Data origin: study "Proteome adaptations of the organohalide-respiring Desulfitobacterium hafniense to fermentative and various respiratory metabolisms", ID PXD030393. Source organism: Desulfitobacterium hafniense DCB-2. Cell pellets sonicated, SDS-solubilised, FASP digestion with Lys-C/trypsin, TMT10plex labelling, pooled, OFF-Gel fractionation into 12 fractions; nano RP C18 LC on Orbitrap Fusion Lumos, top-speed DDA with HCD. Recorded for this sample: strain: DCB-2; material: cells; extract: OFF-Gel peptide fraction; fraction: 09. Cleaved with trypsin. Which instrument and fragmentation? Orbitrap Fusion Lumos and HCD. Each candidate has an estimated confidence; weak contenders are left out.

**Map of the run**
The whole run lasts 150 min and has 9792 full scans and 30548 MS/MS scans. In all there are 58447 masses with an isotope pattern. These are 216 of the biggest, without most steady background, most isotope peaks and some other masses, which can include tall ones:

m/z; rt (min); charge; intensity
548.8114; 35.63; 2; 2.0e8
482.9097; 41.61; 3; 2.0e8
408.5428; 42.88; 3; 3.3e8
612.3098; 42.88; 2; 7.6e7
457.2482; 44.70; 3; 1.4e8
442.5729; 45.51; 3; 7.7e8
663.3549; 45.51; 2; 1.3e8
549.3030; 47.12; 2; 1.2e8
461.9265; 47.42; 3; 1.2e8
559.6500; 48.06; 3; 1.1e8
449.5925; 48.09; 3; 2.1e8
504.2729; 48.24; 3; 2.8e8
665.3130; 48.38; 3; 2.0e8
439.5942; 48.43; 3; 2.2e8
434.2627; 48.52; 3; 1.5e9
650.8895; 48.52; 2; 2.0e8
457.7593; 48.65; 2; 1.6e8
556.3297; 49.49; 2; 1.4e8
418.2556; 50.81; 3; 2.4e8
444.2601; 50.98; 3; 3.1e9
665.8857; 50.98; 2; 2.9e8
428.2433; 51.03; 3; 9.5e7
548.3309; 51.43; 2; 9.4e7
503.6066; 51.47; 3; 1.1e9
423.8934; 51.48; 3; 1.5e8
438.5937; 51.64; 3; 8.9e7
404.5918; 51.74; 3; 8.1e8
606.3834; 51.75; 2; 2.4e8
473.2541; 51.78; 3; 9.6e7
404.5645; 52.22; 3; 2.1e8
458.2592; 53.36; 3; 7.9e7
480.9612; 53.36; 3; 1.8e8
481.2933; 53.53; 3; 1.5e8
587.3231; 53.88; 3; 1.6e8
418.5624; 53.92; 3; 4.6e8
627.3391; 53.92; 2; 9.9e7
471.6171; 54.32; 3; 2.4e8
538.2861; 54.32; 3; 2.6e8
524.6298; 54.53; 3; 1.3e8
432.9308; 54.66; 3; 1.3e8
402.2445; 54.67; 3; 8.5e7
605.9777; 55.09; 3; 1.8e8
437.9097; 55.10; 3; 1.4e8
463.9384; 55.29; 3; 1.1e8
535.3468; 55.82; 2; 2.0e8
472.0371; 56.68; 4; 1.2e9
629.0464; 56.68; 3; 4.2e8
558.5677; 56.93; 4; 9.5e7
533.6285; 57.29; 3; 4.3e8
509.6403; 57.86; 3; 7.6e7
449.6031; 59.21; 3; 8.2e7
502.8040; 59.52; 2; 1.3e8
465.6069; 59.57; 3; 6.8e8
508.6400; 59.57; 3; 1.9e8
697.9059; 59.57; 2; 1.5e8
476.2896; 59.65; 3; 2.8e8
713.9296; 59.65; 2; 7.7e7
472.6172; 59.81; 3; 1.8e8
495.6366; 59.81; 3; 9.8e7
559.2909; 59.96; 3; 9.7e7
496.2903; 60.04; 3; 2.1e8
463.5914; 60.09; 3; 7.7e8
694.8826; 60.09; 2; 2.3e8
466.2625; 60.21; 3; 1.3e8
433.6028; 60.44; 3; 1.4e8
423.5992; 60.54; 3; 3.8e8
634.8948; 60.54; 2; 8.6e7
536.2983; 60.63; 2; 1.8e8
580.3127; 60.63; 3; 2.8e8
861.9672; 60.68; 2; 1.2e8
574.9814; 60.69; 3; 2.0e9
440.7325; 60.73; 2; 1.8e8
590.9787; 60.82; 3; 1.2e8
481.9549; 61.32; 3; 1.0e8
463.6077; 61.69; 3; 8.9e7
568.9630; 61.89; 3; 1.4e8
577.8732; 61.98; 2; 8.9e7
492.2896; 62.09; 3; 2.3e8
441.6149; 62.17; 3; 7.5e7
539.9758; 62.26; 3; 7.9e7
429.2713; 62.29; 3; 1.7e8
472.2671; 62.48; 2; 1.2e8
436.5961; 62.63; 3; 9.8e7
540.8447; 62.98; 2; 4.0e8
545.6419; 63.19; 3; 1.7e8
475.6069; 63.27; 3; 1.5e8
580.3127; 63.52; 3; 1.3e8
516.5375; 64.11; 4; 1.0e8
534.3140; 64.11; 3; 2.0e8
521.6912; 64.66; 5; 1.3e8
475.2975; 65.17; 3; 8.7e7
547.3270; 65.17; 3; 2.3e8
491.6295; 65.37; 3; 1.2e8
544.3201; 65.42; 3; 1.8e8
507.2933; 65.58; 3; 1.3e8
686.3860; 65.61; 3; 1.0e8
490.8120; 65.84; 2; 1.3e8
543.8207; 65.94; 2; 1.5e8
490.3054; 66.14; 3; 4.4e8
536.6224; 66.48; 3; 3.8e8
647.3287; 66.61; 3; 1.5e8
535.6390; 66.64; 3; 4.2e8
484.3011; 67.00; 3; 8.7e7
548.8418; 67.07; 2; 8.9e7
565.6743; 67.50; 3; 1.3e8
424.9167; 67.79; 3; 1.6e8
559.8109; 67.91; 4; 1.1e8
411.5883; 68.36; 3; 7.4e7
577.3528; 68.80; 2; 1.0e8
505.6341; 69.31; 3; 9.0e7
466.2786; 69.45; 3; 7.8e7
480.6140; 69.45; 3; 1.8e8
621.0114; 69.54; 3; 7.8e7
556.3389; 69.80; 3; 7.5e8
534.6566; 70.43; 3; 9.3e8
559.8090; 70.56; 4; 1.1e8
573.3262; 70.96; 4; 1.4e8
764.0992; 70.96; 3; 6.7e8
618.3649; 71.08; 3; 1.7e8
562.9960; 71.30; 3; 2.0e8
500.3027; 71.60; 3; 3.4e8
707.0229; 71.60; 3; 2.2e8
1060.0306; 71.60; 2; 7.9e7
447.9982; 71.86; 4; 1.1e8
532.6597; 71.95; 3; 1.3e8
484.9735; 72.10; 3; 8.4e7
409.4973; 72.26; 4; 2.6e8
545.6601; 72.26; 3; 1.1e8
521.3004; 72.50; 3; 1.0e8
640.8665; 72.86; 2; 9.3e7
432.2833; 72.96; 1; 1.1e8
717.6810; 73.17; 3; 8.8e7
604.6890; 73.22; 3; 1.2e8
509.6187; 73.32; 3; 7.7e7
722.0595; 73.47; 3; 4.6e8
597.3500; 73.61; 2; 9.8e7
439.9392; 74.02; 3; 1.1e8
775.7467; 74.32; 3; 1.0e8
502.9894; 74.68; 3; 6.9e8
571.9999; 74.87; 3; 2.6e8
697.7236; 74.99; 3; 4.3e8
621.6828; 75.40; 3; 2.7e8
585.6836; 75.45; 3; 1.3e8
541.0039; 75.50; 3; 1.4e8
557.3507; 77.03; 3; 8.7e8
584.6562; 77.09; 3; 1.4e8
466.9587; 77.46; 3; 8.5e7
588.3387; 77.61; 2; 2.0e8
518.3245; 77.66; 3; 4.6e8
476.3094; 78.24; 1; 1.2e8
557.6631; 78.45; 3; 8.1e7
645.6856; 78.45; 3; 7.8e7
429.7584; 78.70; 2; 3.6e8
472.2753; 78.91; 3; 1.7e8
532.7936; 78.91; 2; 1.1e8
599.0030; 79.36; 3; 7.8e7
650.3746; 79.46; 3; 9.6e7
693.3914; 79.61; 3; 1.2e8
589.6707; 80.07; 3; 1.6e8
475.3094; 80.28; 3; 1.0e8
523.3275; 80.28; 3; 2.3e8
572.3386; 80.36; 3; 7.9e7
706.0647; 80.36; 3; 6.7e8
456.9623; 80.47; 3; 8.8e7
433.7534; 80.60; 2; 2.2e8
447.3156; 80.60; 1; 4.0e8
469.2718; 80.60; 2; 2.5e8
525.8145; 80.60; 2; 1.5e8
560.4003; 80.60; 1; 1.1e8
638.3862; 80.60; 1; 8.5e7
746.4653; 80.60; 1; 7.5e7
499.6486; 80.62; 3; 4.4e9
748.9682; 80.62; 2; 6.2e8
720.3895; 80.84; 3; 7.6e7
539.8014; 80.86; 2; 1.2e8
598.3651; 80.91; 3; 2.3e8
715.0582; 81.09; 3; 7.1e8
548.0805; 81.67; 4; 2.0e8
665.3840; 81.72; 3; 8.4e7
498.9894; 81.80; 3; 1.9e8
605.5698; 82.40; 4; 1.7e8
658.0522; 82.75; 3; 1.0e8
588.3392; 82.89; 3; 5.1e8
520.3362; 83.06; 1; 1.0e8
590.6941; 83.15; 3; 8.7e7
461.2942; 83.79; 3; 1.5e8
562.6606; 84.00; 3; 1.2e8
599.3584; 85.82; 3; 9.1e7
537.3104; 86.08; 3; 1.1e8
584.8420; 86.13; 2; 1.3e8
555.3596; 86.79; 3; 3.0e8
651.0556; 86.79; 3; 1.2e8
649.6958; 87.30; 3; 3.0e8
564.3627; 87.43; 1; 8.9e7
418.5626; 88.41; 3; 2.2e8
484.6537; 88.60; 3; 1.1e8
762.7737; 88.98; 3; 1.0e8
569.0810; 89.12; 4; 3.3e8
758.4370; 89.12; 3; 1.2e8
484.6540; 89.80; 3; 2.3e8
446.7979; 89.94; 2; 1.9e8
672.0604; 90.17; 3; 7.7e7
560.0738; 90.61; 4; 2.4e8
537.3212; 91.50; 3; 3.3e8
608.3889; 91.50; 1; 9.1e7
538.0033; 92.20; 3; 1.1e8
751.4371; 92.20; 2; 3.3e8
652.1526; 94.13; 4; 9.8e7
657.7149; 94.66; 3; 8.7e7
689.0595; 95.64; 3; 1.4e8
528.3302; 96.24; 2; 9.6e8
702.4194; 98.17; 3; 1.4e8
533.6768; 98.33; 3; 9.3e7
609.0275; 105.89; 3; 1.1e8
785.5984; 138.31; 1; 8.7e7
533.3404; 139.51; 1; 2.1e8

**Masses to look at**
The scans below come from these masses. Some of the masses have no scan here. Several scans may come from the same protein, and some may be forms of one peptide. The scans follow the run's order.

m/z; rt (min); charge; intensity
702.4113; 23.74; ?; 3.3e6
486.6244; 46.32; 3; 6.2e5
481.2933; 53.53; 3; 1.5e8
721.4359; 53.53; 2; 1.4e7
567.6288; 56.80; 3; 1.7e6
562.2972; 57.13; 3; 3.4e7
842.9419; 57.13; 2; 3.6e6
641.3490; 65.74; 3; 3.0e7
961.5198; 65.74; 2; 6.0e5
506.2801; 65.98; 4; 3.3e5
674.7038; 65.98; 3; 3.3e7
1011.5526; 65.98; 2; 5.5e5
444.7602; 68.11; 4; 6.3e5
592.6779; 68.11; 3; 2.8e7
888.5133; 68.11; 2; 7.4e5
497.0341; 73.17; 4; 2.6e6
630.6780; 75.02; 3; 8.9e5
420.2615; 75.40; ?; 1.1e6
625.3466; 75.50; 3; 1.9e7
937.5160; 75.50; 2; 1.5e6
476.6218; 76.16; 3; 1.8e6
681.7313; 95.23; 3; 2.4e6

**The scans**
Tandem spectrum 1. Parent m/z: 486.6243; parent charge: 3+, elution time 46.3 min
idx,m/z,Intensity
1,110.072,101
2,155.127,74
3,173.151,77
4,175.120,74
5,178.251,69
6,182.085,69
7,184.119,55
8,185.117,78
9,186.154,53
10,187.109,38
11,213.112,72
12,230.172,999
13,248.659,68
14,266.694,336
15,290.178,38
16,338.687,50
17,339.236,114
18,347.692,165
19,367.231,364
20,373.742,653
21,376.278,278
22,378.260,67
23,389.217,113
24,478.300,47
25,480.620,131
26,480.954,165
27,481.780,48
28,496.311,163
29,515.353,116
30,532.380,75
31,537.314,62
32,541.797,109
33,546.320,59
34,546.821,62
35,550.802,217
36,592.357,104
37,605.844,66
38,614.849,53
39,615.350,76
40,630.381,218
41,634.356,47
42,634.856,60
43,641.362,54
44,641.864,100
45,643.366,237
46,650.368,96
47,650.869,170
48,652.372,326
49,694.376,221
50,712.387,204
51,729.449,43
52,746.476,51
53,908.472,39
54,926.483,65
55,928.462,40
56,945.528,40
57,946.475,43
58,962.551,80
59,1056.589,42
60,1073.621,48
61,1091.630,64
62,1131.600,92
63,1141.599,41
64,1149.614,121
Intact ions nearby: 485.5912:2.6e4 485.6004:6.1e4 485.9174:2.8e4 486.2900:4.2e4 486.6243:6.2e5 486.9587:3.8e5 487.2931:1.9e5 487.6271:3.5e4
First choice: none found

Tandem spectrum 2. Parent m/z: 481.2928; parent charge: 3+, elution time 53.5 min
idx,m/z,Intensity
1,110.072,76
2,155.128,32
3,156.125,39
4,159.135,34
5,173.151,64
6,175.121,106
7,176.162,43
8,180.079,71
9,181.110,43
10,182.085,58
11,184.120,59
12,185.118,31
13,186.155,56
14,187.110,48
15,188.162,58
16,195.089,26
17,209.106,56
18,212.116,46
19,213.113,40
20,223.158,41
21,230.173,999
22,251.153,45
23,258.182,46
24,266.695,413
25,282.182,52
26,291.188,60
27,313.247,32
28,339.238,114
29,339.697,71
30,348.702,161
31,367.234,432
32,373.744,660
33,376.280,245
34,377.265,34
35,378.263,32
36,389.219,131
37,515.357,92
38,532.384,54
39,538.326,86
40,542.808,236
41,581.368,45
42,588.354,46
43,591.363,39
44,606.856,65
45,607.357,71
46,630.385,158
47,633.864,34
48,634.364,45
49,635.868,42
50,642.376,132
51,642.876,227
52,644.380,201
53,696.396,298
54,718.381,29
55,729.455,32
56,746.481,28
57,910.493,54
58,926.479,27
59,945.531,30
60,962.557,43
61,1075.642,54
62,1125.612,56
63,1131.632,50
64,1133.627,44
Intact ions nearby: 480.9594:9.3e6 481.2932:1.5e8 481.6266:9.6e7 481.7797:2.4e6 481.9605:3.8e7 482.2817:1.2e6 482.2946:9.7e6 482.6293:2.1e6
First choice: (tmt)-HLTDVDRK(tmt)
Probability: 0.99
Peak annotations: 376.280: y1, 532.384: y2, 266.695: y2^2, 746.481: y4, 373.744: y4^2, 962.557: y6, 1075.642: y7, 538.326: y7^2, 367.234: b1, 184.120: b1^2, 581.368: b3, 291.188: b3^2, 696.396: b4, 348.702: b4^2, 910.493: b6, 515.357: y2-NH3, 258.182: y2-NH3^2, 630.385: y3-NH3, 729.455: y4-NH3, 945.531: y6-NH3, 282.182: b3-H2O^2, 339.697: b4-H2O^2, 339.238: a1, 110.072: imm H, 230.173: cleaved tag

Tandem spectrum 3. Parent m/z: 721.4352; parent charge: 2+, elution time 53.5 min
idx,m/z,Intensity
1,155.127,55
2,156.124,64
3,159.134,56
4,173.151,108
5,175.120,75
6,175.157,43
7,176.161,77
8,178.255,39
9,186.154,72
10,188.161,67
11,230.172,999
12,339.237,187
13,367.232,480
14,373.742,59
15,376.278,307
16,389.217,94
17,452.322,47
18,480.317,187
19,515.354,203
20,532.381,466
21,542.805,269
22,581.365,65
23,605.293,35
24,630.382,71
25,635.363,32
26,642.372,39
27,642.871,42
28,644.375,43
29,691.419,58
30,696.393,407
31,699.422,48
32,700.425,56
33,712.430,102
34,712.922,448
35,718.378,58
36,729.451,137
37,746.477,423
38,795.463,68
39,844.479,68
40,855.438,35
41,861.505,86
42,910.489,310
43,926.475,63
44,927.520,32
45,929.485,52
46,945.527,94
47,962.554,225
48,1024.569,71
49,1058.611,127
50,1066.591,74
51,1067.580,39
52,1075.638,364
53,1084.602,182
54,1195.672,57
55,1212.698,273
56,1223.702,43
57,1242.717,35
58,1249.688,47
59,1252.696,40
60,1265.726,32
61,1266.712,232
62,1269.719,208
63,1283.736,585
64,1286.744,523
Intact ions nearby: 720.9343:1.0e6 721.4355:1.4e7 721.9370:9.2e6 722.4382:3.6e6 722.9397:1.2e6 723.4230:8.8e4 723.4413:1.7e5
Same neutral mass as scan 2, at another charge and at about the same time. Recurring here: scan 2's b4, b6, y1, y2, y4, y4^2, y6 and y7.
First choice: (tmt)-HLTDVDRK(tmt)
Probability: 0.99
Peak annotations: 376.278: y1, 532.381: y2, 746.477: y4, 373.742: y4^2, 861.505: y5, 962.554: y6, 1075.638: y7, 367.232: b1, 480.317: b2, 581.365: b3, 696.393: b4, 795.463: b5, 910.489: b6, 1066.591: b7, 515.354: y2-NH3, 630.382: y3-NH3, 729.451: y4-NH3, 844.479: y5-NH3, 945.527: y6-NH3, 1058.611: y7-NH3, 339.237: a1, 452.322: a2, 712.430: p-H2O^2, 712.922: p-NH3^2, 230.172: cleaved tag

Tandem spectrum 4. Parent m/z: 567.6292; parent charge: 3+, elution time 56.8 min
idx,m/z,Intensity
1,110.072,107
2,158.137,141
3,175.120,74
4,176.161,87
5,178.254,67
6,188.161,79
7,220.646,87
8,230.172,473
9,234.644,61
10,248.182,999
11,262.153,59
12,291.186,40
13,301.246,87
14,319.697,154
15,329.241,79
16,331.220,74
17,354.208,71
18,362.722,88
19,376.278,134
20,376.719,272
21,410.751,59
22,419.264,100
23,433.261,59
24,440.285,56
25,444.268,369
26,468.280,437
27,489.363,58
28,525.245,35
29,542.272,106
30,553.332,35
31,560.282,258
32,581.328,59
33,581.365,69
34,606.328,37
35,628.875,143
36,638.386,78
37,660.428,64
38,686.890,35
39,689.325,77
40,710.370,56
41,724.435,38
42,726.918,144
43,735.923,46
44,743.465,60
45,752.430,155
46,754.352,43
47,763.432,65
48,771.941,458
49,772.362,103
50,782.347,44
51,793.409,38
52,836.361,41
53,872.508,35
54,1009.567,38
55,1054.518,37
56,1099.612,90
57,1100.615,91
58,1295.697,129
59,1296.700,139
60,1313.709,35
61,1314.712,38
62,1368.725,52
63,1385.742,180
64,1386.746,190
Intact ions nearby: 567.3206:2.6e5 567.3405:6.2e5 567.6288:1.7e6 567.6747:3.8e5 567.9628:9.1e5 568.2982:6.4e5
First choice: (tmt)-THLGNIM(ox)EP(ox)ANSR
Probability: 0.70
Peak annotations: 175.120: y1, 262.153: y2, 560.282: y5, 689.325: y6, 836.361: y7, 331.220: b1, 468.280: b2, 234.644: b2^2, 581.365: b3, 291.186: b3^2, 638.386: b4, 319.697: b4^2, 752.430: b5, 376.719: b5^2, 433.261: b6^2, 542.272: y5-H2O, 772.362: y7-CH4SO, 440.285: a2, 724.435: a5, 110.072: imm H, 230.172: cleaved tag

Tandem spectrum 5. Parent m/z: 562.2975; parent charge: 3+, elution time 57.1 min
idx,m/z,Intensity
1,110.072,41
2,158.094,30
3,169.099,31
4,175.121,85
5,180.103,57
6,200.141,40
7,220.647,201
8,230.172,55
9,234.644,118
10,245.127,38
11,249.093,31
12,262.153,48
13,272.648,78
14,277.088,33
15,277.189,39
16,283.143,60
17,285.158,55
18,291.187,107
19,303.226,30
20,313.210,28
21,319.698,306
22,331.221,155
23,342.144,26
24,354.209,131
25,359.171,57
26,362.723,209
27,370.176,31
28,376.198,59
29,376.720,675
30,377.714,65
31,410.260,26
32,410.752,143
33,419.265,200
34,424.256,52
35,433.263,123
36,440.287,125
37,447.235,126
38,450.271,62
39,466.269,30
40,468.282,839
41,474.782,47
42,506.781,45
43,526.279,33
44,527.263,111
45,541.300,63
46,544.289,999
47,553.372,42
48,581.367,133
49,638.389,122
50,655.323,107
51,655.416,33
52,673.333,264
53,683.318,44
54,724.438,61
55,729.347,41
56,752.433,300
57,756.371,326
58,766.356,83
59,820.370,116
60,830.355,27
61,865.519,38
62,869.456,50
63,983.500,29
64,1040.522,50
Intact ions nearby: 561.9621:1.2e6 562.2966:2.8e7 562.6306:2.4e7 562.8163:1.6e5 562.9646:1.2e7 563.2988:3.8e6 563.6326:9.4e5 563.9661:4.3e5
First choice: (tmt)-THLGNIM(ox)EPANSR
Probability: 0.99
Peak annotations: 175.121: y1, 262.153: y2, 376.198: y3, 447.235: y4, 544.289: y5, 272.648: y5^2, 673.333: y6, 820.370: y7, 331.221: b1, 468.282: b2, 234.644: b2^2, 581.367: b3, 291.187: b3^2, 638.389: b4, 319.698: b4^2, 752.433: b5, 376.720: b5^2, 865.519: b6, 433.263: b6^2, 506.781: b7^2, 158.094: y1-NH3, 245.127: y2-NH3, 359.171: y3-NH3, 526.279: y5-H2O, 527.263: y5-NH3, 655.323: y6-H2O, 756.371: y7-CH4SO, 869.456: y8-CH4SO, 983.500: y9-CH4SO, 1040.522: y10-CH4SO, 450.271: b2-H2O, 424.256: b6-H2O^2, 303.226: a1, 440.287: a2, 553.372: a3, 724.438: a5, 169.099: internal-PA, 249.093: internal-M(ox)E-CO, 277.088: internal-M(ox)E, 283.143: internal-PAN, 285.158: internal-LGN, 370.176: internal-PANS, 110.072: imm H, 230.172: cleaved tag

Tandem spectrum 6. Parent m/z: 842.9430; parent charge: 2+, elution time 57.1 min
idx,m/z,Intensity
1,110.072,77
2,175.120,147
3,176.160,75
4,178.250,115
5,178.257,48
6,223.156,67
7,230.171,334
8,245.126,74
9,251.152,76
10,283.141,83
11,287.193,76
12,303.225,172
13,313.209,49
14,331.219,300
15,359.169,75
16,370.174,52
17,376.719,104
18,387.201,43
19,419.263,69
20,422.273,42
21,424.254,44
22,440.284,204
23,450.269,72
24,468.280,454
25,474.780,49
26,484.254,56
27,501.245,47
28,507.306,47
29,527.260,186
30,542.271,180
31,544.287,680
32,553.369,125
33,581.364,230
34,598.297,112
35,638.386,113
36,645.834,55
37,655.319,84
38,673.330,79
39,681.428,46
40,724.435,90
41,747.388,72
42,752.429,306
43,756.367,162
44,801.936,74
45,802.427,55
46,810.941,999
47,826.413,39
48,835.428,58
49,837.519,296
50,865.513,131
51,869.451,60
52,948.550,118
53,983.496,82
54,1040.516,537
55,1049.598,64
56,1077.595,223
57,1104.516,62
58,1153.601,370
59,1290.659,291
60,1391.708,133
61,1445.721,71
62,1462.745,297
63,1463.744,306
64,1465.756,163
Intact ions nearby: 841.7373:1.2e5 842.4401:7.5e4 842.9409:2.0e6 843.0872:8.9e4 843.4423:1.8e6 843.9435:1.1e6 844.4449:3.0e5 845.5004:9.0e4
The same neutral mass as scan 5, in a different charge state and at about the same time. Recurring here: that scan's b2, b3, b4, b5, b6, y1, y5 and y6.
First choice: (tmt)-THLGNIM(ox)EPANSR
Probability: 0.99
Peak annotations: 175.120: y1, 544.287: y5, 673.330: y6, 1104.516: y10, 331.219: b1, 468.280: b2, 581.364: b3, 638.386: b4, 752.429: b5, 865.513: b6, 245.126: y2-NH3, 359.169: y3-NH3, 527.260: y5-NH3, 655.319: y6-H2O, 756.367: y7-CH4SO, 869.451: y8-CH4SO, 983.496: y9-CH4SO, 1040.516: y10-CH4SO, 1153.601: y11-CH4SO, 1290.659: y12-CH4SO, 450.269: b2-H2O, 424.254: b6-H2O^2, 948.550: b7-CH4SO, 1077.595: b8-CH4SO, 303.225: a1, 440.284: a2, 553.369: a3, 724.435: a5, 837.519: a6, 810.941: p-CH4SO^2, 283.141: internal-PAN, 370.174: internal-PANS, 110.072: imm H, 230.171: cleaved tag

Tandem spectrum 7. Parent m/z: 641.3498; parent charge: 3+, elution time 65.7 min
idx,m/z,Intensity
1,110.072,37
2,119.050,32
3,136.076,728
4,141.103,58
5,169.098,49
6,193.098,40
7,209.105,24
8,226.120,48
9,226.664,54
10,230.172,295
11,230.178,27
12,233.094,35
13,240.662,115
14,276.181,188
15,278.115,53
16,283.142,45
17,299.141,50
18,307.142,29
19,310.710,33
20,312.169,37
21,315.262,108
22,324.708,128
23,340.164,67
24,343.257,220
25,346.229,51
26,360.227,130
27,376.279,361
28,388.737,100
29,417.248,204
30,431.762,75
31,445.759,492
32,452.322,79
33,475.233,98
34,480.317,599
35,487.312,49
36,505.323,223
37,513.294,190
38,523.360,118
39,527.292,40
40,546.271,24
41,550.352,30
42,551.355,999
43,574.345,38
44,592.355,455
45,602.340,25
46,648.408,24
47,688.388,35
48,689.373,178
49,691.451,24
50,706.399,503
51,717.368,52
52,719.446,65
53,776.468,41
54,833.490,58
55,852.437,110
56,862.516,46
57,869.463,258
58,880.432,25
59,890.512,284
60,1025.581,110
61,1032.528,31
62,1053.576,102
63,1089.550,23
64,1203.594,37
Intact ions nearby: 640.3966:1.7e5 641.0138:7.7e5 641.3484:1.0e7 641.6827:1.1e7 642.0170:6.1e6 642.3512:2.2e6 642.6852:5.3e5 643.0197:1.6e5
First choice: (tmt)-IHAPAGGGYYNSEK(tmt)
Probability: 0.99
Peak annotations: 376.279: y1, 505.323: y2, 592.355: y3, 706.399: y4, 869.463: y5, 1032.528: y6, 1089.550: y7, 1203.594: y9, 343.257: b1, 480.317: b2, 240.662: b2^2, 551.355: b3, 276.181: b3^2, 648.408: b4, 324.708: b4^2, 719.446: b5, 360.227: b5^2, 776.468: b6, 388.737: b6^2, 833.490: b7, 417.248: b7^2, 890.512: b8, 445.759: b8^2, 1053.576: b9, 527.292: b9^2, 487.312: y2-H2O, 574.345: y3-H2O, 688.388: y4-H2O, 689.373: y4-NH3, 852.437: y5-NH3, 315.262: a1, 452.322: a2, 523.360: a3, 691.451: a5, 862.516: a8, 1025.581: a9, 141.103: internal-AP-CO, 169.098: internal-AP, 209.105: internal-HA, 226.120: internal-PAG, 278.115: internal-YN, 283.142: internal-PAGG, 340.164: internal-PAGGG, 110.072: imm H, 136.076: imm Y, 230.172: cleaved tag

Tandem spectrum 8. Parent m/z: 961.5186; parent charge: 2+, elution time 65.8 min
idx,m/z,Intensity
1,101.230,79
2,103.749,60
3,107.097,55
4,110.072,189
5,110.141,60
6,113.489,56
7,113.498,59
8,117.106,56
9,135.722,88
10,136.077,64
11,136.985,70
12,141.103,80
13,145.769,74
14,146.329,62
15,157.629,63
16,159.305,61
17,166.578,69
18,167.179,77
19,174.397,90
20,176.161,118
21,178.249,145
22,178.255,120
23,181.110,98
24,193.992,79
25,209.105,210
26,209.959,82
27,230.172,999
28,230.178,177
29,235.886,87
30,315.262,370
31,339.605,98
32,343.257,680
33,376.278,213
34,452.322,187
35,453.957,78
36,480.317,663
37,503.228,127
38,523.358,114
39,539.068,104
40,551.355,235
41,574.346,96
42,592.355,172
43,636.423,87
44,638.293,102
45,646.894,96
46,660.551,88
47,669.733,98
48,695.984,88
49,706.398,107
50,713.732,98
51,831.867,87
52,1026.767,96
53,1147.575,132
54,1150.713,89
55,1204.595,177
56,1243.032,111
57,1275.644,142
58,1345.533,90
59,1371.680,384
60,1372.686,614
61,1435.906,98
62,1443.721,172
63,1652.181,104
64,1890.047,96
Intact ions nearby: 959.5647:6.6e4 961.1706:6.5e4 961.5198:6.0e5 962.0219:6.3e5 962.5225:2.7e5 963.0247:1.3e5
Same neutral mass as scan 7, in a different charge state and at about the same time. The peaks in common include scan 7's b1, b2, b3, y1, y3 and y4.
First choice: (tmt)-IHAPAGGGYYNSEK(tmt)
Probability: 0.90
Peak annotations: 376.278: y1, 592.355: y3, 706.398: y4, 1371.680: y11, 343.257: b1, 480.317: b2, 551.355: b3, 574.346: y3-H2O, 315.262: a1, 452.322: a2, 523.358: a3, 503.228: internal-PAGGGY, 110.072: imm H, 136.077: imm Y, 230.172: cleaved tag, 1372.686: y11 iso1

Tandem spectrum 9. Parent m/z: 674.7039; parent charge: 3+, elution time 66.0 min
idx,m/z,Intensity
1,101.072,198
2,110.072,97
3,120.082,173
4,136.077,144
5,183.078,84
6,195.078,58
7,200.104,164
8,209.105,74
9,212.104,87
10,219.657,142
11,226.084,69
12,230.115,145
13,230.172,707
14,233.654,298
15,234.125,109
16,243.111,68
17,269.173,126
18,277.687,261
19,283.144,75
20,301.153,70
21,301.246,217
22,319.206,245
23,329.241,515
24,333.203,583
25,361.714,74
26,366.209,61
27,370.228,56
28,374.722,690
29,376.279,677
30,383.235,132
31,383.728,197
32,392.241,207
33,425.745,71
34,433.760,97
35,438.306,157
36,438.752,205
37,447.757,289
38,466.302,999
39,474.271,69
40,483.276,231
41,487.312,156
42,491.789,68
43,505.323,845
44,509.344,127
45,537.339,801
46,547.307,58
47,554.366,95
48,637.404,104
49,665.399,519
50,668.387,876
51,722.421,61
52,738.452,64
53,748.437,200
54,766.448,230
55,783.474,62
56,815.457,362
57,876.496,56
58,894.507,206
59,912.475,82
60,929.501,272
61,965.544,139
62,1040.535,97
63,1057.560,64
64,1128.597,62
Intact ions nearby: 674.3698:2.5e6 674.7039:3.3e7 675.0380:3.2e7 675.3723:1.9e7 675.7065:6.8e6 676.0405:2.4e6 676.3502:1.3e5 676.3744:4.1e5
First choice: (tmt)-VHAQTQAQNFYEK(tmt)
Probability: 0.99
Peak annotations: 376.279: y1, 505.323: y2, 668.387: y3, 815.457: y4, 929.501: y5, 1057.560: y6, 1128.597: y7, 329.241: b1, 466.302: b2, 233.654: b2^2, 537.339: b3, 269.173: b3^2, 665.399: b4, 333.203: b4^2, 766.448: b5, 383.728: b5^2, 894.507: b6, 447.757: b6^2, 965.544: b7, 483.276: b7^2, 547.307: b8^2, 487.312: y2-H2O, 912.475: y5-NH3, 1040.535: y6-NH3, 748.437: b5-H2O, 374.722: b5-H2O^2, 876.496: b6-H2O, 438.752: b6-H2O^2, 474.271: b7-H2O^2, 301.246: a1, 438.306: a2, 509.344: a3, 637.404: a4, 738.452: a5, 200.104: internal-AQ, 209.105: internal-HA, 212.104: internal-QT-H2O, 230.115: internal-QT, 243.111: internal-QN, 283.144: internal-AQT-H2O, 301.153: internal-AQT, 101.072: imm Q, 110.072: imm H, 120.082: imm F, 136.077: imm Y, 230.172: cleaved tag

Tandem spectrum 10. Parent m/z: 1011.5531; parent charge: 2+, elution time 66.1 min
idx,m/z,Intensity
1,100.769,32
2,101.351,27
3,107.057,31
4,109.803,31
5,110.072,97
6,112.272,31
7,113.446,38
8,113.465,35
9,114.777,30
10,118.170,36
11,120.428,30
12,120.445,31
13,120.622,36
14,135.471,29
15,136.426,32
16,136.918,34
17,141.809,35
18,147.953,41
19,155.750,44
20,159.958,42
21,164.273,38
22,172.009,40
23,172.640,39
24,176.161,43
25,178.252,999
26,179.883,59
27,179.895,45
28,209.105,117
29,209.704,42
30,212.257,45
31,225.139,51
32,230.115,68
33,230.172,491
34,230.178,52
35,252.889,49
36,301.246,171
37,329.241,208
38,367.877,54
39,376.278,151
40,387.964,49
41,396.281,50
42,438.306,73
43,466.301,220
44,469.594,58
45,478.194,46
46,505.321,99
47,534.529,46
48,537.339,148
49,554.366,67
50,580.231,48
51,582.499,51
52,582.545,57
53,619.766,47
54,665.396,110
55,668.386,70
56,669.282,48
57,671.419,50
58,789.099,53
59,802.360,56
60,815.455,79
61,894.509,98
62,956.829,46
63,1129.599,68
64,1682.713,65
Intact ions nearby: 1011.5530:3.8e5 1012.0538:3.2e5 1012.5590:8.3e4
The same neutral mass as scan 9, in a different charge state and at about the same time. Recurring here: scan 9's b2, b3, b4, b6, y1, y2, y3 and y4.
First choice: (tmt)-VHAQTQAQNFYEK(tmt)
Probability: 0.99
Peak annotations: 376.278: y1, 505.321: y2, 668.386: y3, 815.455: y4, 329.241: b1, 466.301: b2, 537.339: b3, 665.396: b4, 894.509: b6, 301.246: a1, 438.306: a2, 110.072: imm H, 230.172: cleaved tag

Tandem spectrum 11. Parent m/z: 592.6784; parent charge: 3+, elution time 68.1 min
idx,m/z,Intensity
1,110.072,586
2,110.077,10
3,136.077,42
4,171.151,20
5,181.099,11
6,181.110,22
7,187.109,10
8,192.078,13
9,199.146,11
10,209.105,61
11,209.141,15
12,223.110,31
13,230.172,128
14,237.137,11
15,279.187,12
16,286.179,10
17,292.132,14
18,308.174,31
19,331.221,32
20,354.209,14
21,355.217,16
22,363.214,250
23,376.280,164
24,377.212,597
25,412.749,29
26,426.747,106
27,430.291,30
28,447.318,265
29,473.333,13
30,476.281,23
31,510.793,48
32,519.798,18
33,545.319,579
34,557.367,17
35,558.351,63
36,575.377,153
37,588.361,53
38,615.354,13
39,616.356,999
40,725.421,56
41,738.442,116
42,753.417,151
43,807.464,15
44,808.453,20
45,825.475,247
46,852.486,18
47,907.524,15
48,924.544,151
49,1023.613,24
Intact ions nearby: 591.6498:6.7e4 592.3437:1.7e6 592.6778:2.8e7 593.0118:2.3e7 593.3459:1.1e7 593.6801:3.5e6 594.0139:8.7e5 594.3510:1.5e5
First choice: (tmt)-TVDAHVVSYQAK(tmt)
Probability: 0.99
Peak annotations: 376.280: y1, 447.318: y2, 575.377: y3, 738.442: y4, 825.475: y5, 924.544: y6, 1023.613: y7, 331.221: b1, 430.291: b2, 545.319: b3, 616.356: b4, 753.417: b5, 377.212: b5^2, 852.486: b6, 426.747: b6^2, 476.281: b7^2, 519.798: b8^2, 557.367: y3-H2O, 558.351: y3-NH3, 807.464: y5-H2O, 808.453: y5-NH3, 907.524: y6-NH3, 510.793: b8-H2O^2, 588.361: a4, 725.421: a5, 171.151: internal-VV-CO, 181.110: internal-AH-CO, 187.109: internal-VS, 199.146: internal-VV, 209.105: internal-AH, 209.141: internal-HV-CO, 237.137: internal-HV, 286.179: internal-VVS, 292.132: internal-YQ, 308.174: internal-AHV, 110.072: imm H, 136.077: imm Y, 230.172: cleaved tag

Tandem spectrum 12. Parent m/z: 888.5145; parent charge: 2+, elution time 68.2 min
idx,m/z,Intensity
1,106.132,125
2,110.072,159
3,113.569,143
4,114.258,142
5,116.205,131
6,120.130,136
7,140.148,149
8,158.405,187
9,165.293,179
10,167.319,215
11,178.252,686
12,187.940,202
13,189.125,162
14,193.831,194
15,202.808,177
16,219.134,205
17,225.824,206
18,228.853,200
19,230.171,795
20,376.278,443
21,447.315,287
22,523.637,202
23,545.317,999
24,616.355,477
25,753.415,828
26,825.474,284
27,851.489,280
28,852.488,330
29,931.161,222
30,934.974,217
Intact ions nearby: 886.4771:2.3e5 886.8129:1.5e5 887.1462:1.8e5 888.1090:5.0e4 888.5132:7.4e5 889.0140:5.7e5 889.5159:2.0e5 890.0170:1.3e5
The same neutral mass as scan 11, at another charge and at about the same time. Recurring here: scan 11's b3, b4, b5, b6, y1, y2 and y5.
First choice: (tmt)-TVDAHVVSYQAK(tmt)
Probability: 0.99
Peak annotations: 376.278: y1, 447.315: y2, 825.474: y5, 545.317: b3, 616.355: b4, 753.415: b5, 852.488: b6, 110.072: imm H, 230.171: cleaved tag

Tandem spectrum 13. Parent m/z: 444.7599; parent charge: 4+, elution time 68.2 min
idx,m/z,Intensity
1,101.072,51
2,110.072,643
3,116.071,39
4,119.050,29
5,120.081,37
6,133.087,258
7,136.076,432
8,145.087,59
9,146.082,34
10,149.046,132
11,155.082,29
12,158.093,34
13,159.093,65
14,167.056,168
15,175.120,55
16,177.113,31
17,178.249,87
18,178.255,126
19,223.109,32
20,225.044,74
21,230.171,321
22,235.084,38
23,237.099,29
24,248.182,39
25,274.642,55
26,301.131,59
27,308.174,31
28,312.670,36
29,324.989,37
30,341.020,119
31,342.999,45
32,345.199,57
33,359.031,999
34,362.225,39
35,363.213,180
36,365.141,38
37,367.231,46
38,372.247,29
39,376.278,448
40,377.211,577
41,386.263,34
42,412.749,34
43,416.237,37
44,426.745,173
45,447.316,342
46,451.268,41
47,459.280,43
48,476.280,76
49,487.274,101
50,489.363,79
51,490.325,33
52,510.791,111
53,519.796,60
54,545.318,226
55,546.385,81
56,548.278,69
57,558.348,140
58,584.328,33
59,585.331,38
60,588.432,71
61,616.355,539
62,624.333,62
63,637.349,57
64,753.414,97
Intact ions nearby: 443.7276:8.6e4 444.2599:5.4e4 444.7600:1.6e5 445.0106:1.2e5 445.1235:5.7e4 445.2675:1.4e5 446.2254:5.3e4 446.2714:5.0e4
The same neutral mass as scan 11, at another charge and at about the same time. The peaks in common include scan 11's b4, b5, b5^2, b6^2, b7^2, b8^2, y1 and y2.
First choice: (tmt)-TVDAHVVSYQAK(tmt)
Probability: 0.99
Peak annotations: 376.278: y1, 447.316: y2, 545.318: b3, 616.355: b4, 753.414: b5, 377.211: b5^2, 426.745: b6^2, 476.280: b7^2, 519.796: b8^2, 558.348: y3-NH3, 510.791: b8-H2O^2, 308.174: internal-AHV, 101.072: imm Q, 110.072: imm H, 136.076: imm Y, 230.171: cleaved tag

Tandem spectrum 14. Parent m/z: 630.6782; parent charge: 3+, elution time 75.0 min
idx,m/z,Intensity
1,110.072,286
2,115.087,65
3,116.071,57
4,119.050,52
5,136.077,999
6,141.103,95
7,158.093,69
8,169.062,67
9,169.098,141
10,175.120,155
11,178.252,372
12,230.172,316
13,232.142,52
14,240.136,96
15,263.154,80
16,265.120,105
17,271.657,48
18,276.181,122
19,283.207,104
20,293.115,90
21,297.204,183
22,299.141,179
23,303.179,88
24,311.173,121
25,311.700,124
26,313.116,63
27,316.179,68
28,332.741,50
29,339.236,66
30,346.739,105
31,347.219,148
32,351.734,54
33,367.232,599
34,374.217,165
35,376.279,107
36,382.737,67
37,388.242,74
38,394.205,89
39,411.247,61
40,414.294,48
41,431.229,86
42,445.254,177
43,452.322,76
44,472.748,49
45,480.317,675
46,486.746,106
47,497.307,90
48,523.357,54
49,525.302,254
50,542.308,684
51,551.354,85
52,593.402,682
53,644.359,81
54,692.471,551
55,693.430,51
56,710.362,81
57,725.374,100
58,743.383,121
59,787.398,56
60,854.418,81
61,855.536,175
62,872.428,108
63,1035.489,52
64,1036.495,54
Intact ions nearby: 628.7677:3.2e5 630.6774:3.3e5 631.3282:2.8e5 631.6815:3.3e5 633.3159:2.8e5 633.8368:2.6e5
First choice: unidentified

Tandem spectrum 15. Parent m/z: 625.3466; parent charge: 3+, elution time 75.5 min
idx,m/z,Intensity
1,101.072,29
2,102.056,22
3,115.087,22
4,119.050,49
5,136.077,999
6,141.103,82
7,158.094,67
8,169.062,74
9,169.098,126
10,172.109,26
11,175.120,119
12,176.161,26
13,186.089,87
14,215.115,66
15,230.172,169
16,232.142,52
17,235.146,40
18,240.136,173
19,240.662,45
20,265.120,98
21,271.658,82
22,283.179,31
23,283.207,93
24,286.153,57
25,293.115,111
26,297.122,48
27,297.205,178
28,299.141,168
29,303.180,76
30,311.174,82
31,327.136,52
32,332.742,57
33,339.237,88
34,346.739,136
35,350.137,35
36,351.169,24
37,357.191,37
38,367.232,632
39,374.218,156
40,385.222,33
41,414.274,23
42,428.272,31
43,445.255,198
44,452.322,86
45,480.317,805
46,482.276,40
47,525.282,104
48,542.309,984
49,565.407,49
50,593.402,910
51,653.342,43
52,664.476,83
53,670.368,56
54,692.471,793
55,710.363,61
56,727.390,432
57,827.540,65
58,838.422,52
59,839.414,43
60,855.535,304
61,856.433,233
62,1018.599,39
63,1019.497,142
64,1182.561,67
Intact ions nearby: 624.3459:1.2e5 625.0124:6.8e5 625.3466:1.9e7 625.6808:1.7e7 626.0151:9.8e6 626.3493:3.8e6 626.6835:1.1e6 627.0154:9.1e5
First choice: (tmt)-HILVYYEGQPAAAGR
Probability: 0.99
Peak annotations: 175.120: y1, 232.142: y2, 303.180: y3, 374.218: y4, 445.255: y5, 542.309: y6, 271.658: y6^2, 670.368: y7, 727.390: y8, 856.433: y9, 1019.497: y10, 1182.561: y11, 367.232: b1, 480.317: b2, 240.662: b2^2, 593.402: b3, 297.205: b3^2, 692.471: b4, 346.739: b4^2, 855.535: b5, 428.272: b5^2, 1018.599: b6, 158.094: y1-NH3, 215.115: y2-NH3, 286.153: y3-NH3, 357.191: y4-NH3, 525.282: y6-NH3, 653.342: y7-NH3, 710.363: y8-NH3, 838.422: y9-H2O, 839.414: y9-NH3, 339.237: a1, 452.322: a2, 565.407: a3, 664.476: a4, 827.540: a5, 141.103: internal-PA-CO, 169.098: internal-PA, 186.089: internal-GQ, 240.136: internal-PAA, 265.120: internal-YE-CO, 293.115: internal-YE, 299.141: internal-YY-CO, 311.174: internal-PAAA, 327.136: internal-YY, 350.137: internal-YEG, 101.072: imm Q, 102.056: imm E, 136.077: imm Y, 230.172: cleaved tag

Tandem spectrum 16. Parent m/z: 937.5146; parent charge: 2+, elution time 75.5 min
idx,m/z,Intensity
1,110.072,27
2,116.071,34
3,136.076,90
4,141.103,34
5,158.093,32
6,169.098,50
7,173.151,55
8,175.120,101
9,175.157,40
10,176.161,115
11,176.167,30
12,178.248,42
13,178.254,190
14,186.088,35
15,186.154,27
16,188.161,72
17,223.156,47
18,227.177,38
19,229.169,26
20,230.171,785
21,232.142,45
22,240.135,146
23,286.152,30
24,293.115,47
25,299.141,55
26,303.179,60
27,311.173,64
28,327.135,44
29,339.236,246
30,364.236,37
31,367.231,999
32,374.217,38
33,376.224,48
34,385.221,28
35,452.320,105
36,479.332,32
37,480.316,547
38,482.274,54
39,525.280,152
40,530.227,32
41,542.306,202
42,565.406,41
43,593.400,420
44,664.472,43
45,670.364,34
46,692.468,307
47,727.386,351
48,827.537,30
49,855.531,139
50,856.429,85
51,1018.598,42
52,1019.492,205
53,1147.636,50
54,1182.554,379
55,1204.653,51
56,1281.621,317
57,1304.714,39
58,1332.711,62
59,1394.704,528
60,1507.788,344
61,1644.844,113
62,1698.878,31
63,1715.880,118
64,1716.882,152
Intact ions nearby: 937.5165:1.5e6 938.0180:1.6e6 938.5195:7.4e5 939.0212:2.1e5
The same neutral mass as scan 15, in a different charge state and at about the same time. Recurring here: that scan's y3, y4, y6, y7, y8, y9, y10 and y11.
First choice: (tmt)-HILVYYEGQPAAAGR
Probability: 0.99
Peak annotations: 175.120: y1, 232.142: y2, 303.179: y3, 374.217: y4, 542.306: y6, 670.364: y7, 727.386: y8, 856.429: y9, 1019.492: y10, 1182.554: y11, 1281.621: y12, 1394.704: y13, 1507.788: y14, 367.231: b1, 480.316: b2, 593.400: b3, 692.468: b4, 855.531: b5, 1018.598: b6, 1147.636: b7, 1204.653: b8, 1332.711: b9, 158.093: y1-NH3, 286.152: y3-NH3, 525.280: y6-NH3, 339.236: a1, 452.320: a2, 565.406: a3, 664.472: a4, 827.537: a5, 141.103: internal-PA-CO, 169.098: internal-PA, 186.088: internal-GQ, 227.177: internal-IL, 240.135: internal-PAA, 293.115: internal-YE, 299.141: internal-YY-CO, 311.173: internal-PAAA, 327.135: internal-YY, 376.224: internal-LVY, 110.072: imm H, 136.076: imm Y, 230.171: cleaved tag

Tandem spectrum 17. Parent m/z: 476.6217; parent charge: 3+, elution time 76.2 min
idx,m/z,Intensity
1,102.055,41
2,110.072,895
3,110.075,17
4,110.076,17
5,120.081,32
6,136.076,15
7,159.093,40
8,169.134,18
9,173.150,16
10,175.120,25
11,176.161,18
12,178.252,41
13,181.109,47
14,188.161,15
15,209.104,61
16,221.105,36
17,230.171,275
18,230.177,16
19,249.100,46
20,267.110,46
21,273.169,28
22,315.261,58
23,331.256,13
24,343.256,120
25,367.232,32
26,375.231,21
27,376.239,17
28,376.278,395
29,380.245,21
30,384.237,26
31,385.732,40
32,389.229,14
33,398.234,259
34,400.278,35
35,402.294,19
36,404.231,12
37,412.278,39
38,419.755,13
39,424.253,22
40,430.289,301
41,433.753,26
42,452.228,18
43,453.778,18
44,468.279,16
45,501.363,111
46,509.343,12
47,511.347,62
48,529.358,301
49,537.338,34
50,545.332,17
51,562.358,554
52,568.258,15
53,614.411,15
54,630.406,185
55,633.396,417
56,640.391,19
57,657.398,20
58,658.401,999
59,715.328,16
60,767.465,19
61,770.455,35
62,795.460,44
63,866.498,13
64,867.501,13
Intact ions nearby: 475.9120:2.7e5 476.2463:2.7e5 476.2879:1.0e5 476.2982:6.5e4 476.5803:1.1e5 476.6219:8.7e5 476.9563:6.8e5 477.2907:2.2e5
First choice: (tmt)-ISVEHAWK(tmt)
Probability: 0.99
Peak annotations: 376.278: y1, 562.358: y2, 633.396: y3, 770.455: y4, 385.732: y4^2, 343.256: b1, 430.289: b2, 529.358: b3, 658.401: b4, 795.460: b5, 398.234: b5^2, 866.498: b6, 433.753: b6^2, 545.332: y2-NH3, 273.169: y2-NH3^2, 412.278: b2-H2O, 511.347: b3-H2O, 640.391: b4-H2O, 389.229: b5-H2O^2, 315.261: a1, 402.294: a2, 501.363: a3, 630.406: a4, 767.465: a5, 181.109: internal-HA-CO, 209.104: internal-HA, 249.100: internal-EH-H2O, 267.110: internal-EH, 102.055: imm E, 110.072: imm H, 159.093: imm W, 230.171: cleaved tag, 867.501: b6 iso1

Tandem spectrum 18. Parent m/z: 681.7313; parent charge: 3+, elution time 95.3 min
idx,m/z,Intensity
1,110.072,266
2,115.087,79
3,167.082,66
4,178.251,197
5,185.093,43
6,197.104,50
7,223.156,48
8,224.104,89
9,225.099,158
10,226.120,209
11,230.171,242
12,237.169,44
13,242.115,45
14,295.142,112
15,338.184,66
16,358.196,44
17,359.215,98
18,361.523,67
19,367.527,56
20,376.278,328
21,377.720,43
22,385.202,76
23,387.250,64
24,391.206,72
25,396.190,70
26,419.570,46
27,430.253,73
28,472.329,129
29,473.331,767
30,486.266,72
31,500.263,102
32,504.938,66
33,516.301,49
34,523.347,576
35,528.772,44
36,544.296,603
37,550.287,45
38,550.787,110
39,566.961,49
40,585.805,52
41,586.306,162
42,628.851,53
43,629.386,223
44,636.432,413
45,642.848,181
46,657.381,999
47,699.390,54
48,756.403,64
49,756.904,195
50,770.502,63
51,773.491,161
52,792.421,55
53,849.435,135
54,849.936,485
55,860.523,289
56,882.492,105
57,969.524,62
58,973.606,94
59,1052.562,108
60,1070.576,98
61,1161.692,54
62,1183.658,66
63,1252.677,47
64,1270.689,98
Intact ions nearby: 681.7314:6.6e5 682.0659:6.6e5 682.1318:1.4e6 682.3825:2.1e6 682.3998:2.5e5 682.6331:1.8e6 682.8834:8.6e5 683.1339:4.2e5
First choice: (tmt)-EANLPQSTISHLFK(tmt)
Probability: 0.99
Peak annotations: 376.278: y1, 523.347: y2, 636.432: y3, 773.491: y4, 387.250: y4^2, 860.523: y5, 973.606: y6, 1161.692: y8, 359.215: b1, 430.253: b2, 544.296: b3, 657.381: b4, 882.492: b6, 969.524: b7, 1070.576: b8, 1183.658: b9, 1270.689: b10, 1052.562: b8-H2O, 1252.677: b10-H2O, 516.301: a3, 629.386: a4, 197.104: internal-SH-CO, 225.099: internal-SH, 226.120: internal-PQ, 338.184: internal-ISH, 110.072: imm H, 230.171: cleaved tag

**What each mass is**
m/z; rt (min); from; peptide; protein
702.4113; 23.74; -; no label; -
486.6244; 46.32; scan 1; no label; -
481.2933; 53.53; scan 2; (tmt)-HLTDVDRK(tmt); rex
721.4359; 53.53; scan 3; (tmt)-HLTDVDRK(tmt); rex
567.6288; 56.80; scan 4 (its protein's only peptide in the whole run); (tmt)-THLGNIM(ox)EP(ox)ANSR (uncertain); MotA/TolQ/ExbB proton channel (B8FTW4), if the peptide is right (rests on one peptide)
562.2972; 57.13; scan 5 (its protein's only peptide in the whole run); (tmt)-THLGNIM(ox)EPANSR; MotA/TolQ/ExbB proton channel (B8FTW4) (rests on one peptide)
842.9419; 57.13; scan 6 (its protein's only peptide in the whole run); (tmt)-THLGNIM(ox)EPANSR; MotA/TolQ/ExbB proton channel (B8FTW4) (rests on one peptide)
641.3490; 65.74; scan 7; (tmt)-IHAPAGGGYYNSEK(tmt); Ubiquitin-associated-domain-containing protein (B8FSQ4)
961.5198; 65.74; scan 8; (tmt)-IHAPAGGGYYNSEK(tmt); Ubiquitin-associated-domain-containing protein (B8FSQ4)
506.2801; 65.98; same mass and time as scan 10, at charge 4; (tmt)-VHAQTQAQNFYEK(tmt); GCN5-related N-acetyltransferase (B8G1L1)
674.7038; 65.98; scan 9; (tmt)-VHAQTQAQNFYEK(tmt); GCN5-related N-acetyltransferase (B8G1L1)
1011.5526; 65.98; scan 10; (tmt)-VHAQTQAQNFYEK(tmt); GCN5-related N-acetyltransferase (B8G1L1)
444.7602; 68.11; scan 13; (tmt)-TVDAHVVSYQAK(tmt); Ubiquitin-associated-domain-containing protein (B8FSQ4)
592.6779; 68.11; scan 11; (tmt)-TVDAHVVSYQAK(tmt); Ubiquitin-associated-domain-containing protein (B8FSQ4)
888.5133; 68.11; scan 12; (tmt)-TVDAHVVSYQAK(tmt); Ubiquitin-associated-domain-containing protein (B8FSQ4)
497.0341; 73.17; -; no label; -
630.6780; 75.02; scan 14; no label; -
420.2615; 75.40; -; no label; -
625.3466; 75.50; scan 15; (tmt)-HILVYYEGQPAAAGR; GCN5-related N-acetyltransferase (B8G1L1)
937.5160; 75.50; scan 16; (tmt)-HILVYYEGQPAAAGR; GCN5-related N-acetyltransferase (B8G1L1)
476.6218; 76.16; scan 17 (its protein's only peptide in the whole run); (tmt)-ISVEHAWK(tmt); D-3-phosphoglycerate dehydrogenase (B8FWT1) (rests on one peptide)
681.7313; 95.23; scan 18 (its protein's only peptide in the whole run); (tmt)-EANLPQSTISHLFK(tmt); Transcriptional regulator, XRE family (B8FSE4) (rests on one peptide)

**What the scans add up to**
- Scans 7, 8, 11, 12 and 13: 2 peptides of Ubiquitin-associated-domain-containing protein (Dhaf_2232, B8FSQ4). These scans cover residues 46-71 of its 183 residues.
- Scans 9, 10, 15 and 16: 2 peptides of GCN5-related N-acetyltransferase (Dhaf_3245, B8G1L1). These scans cover residues 46-60 and 106-118 of its 142 residues.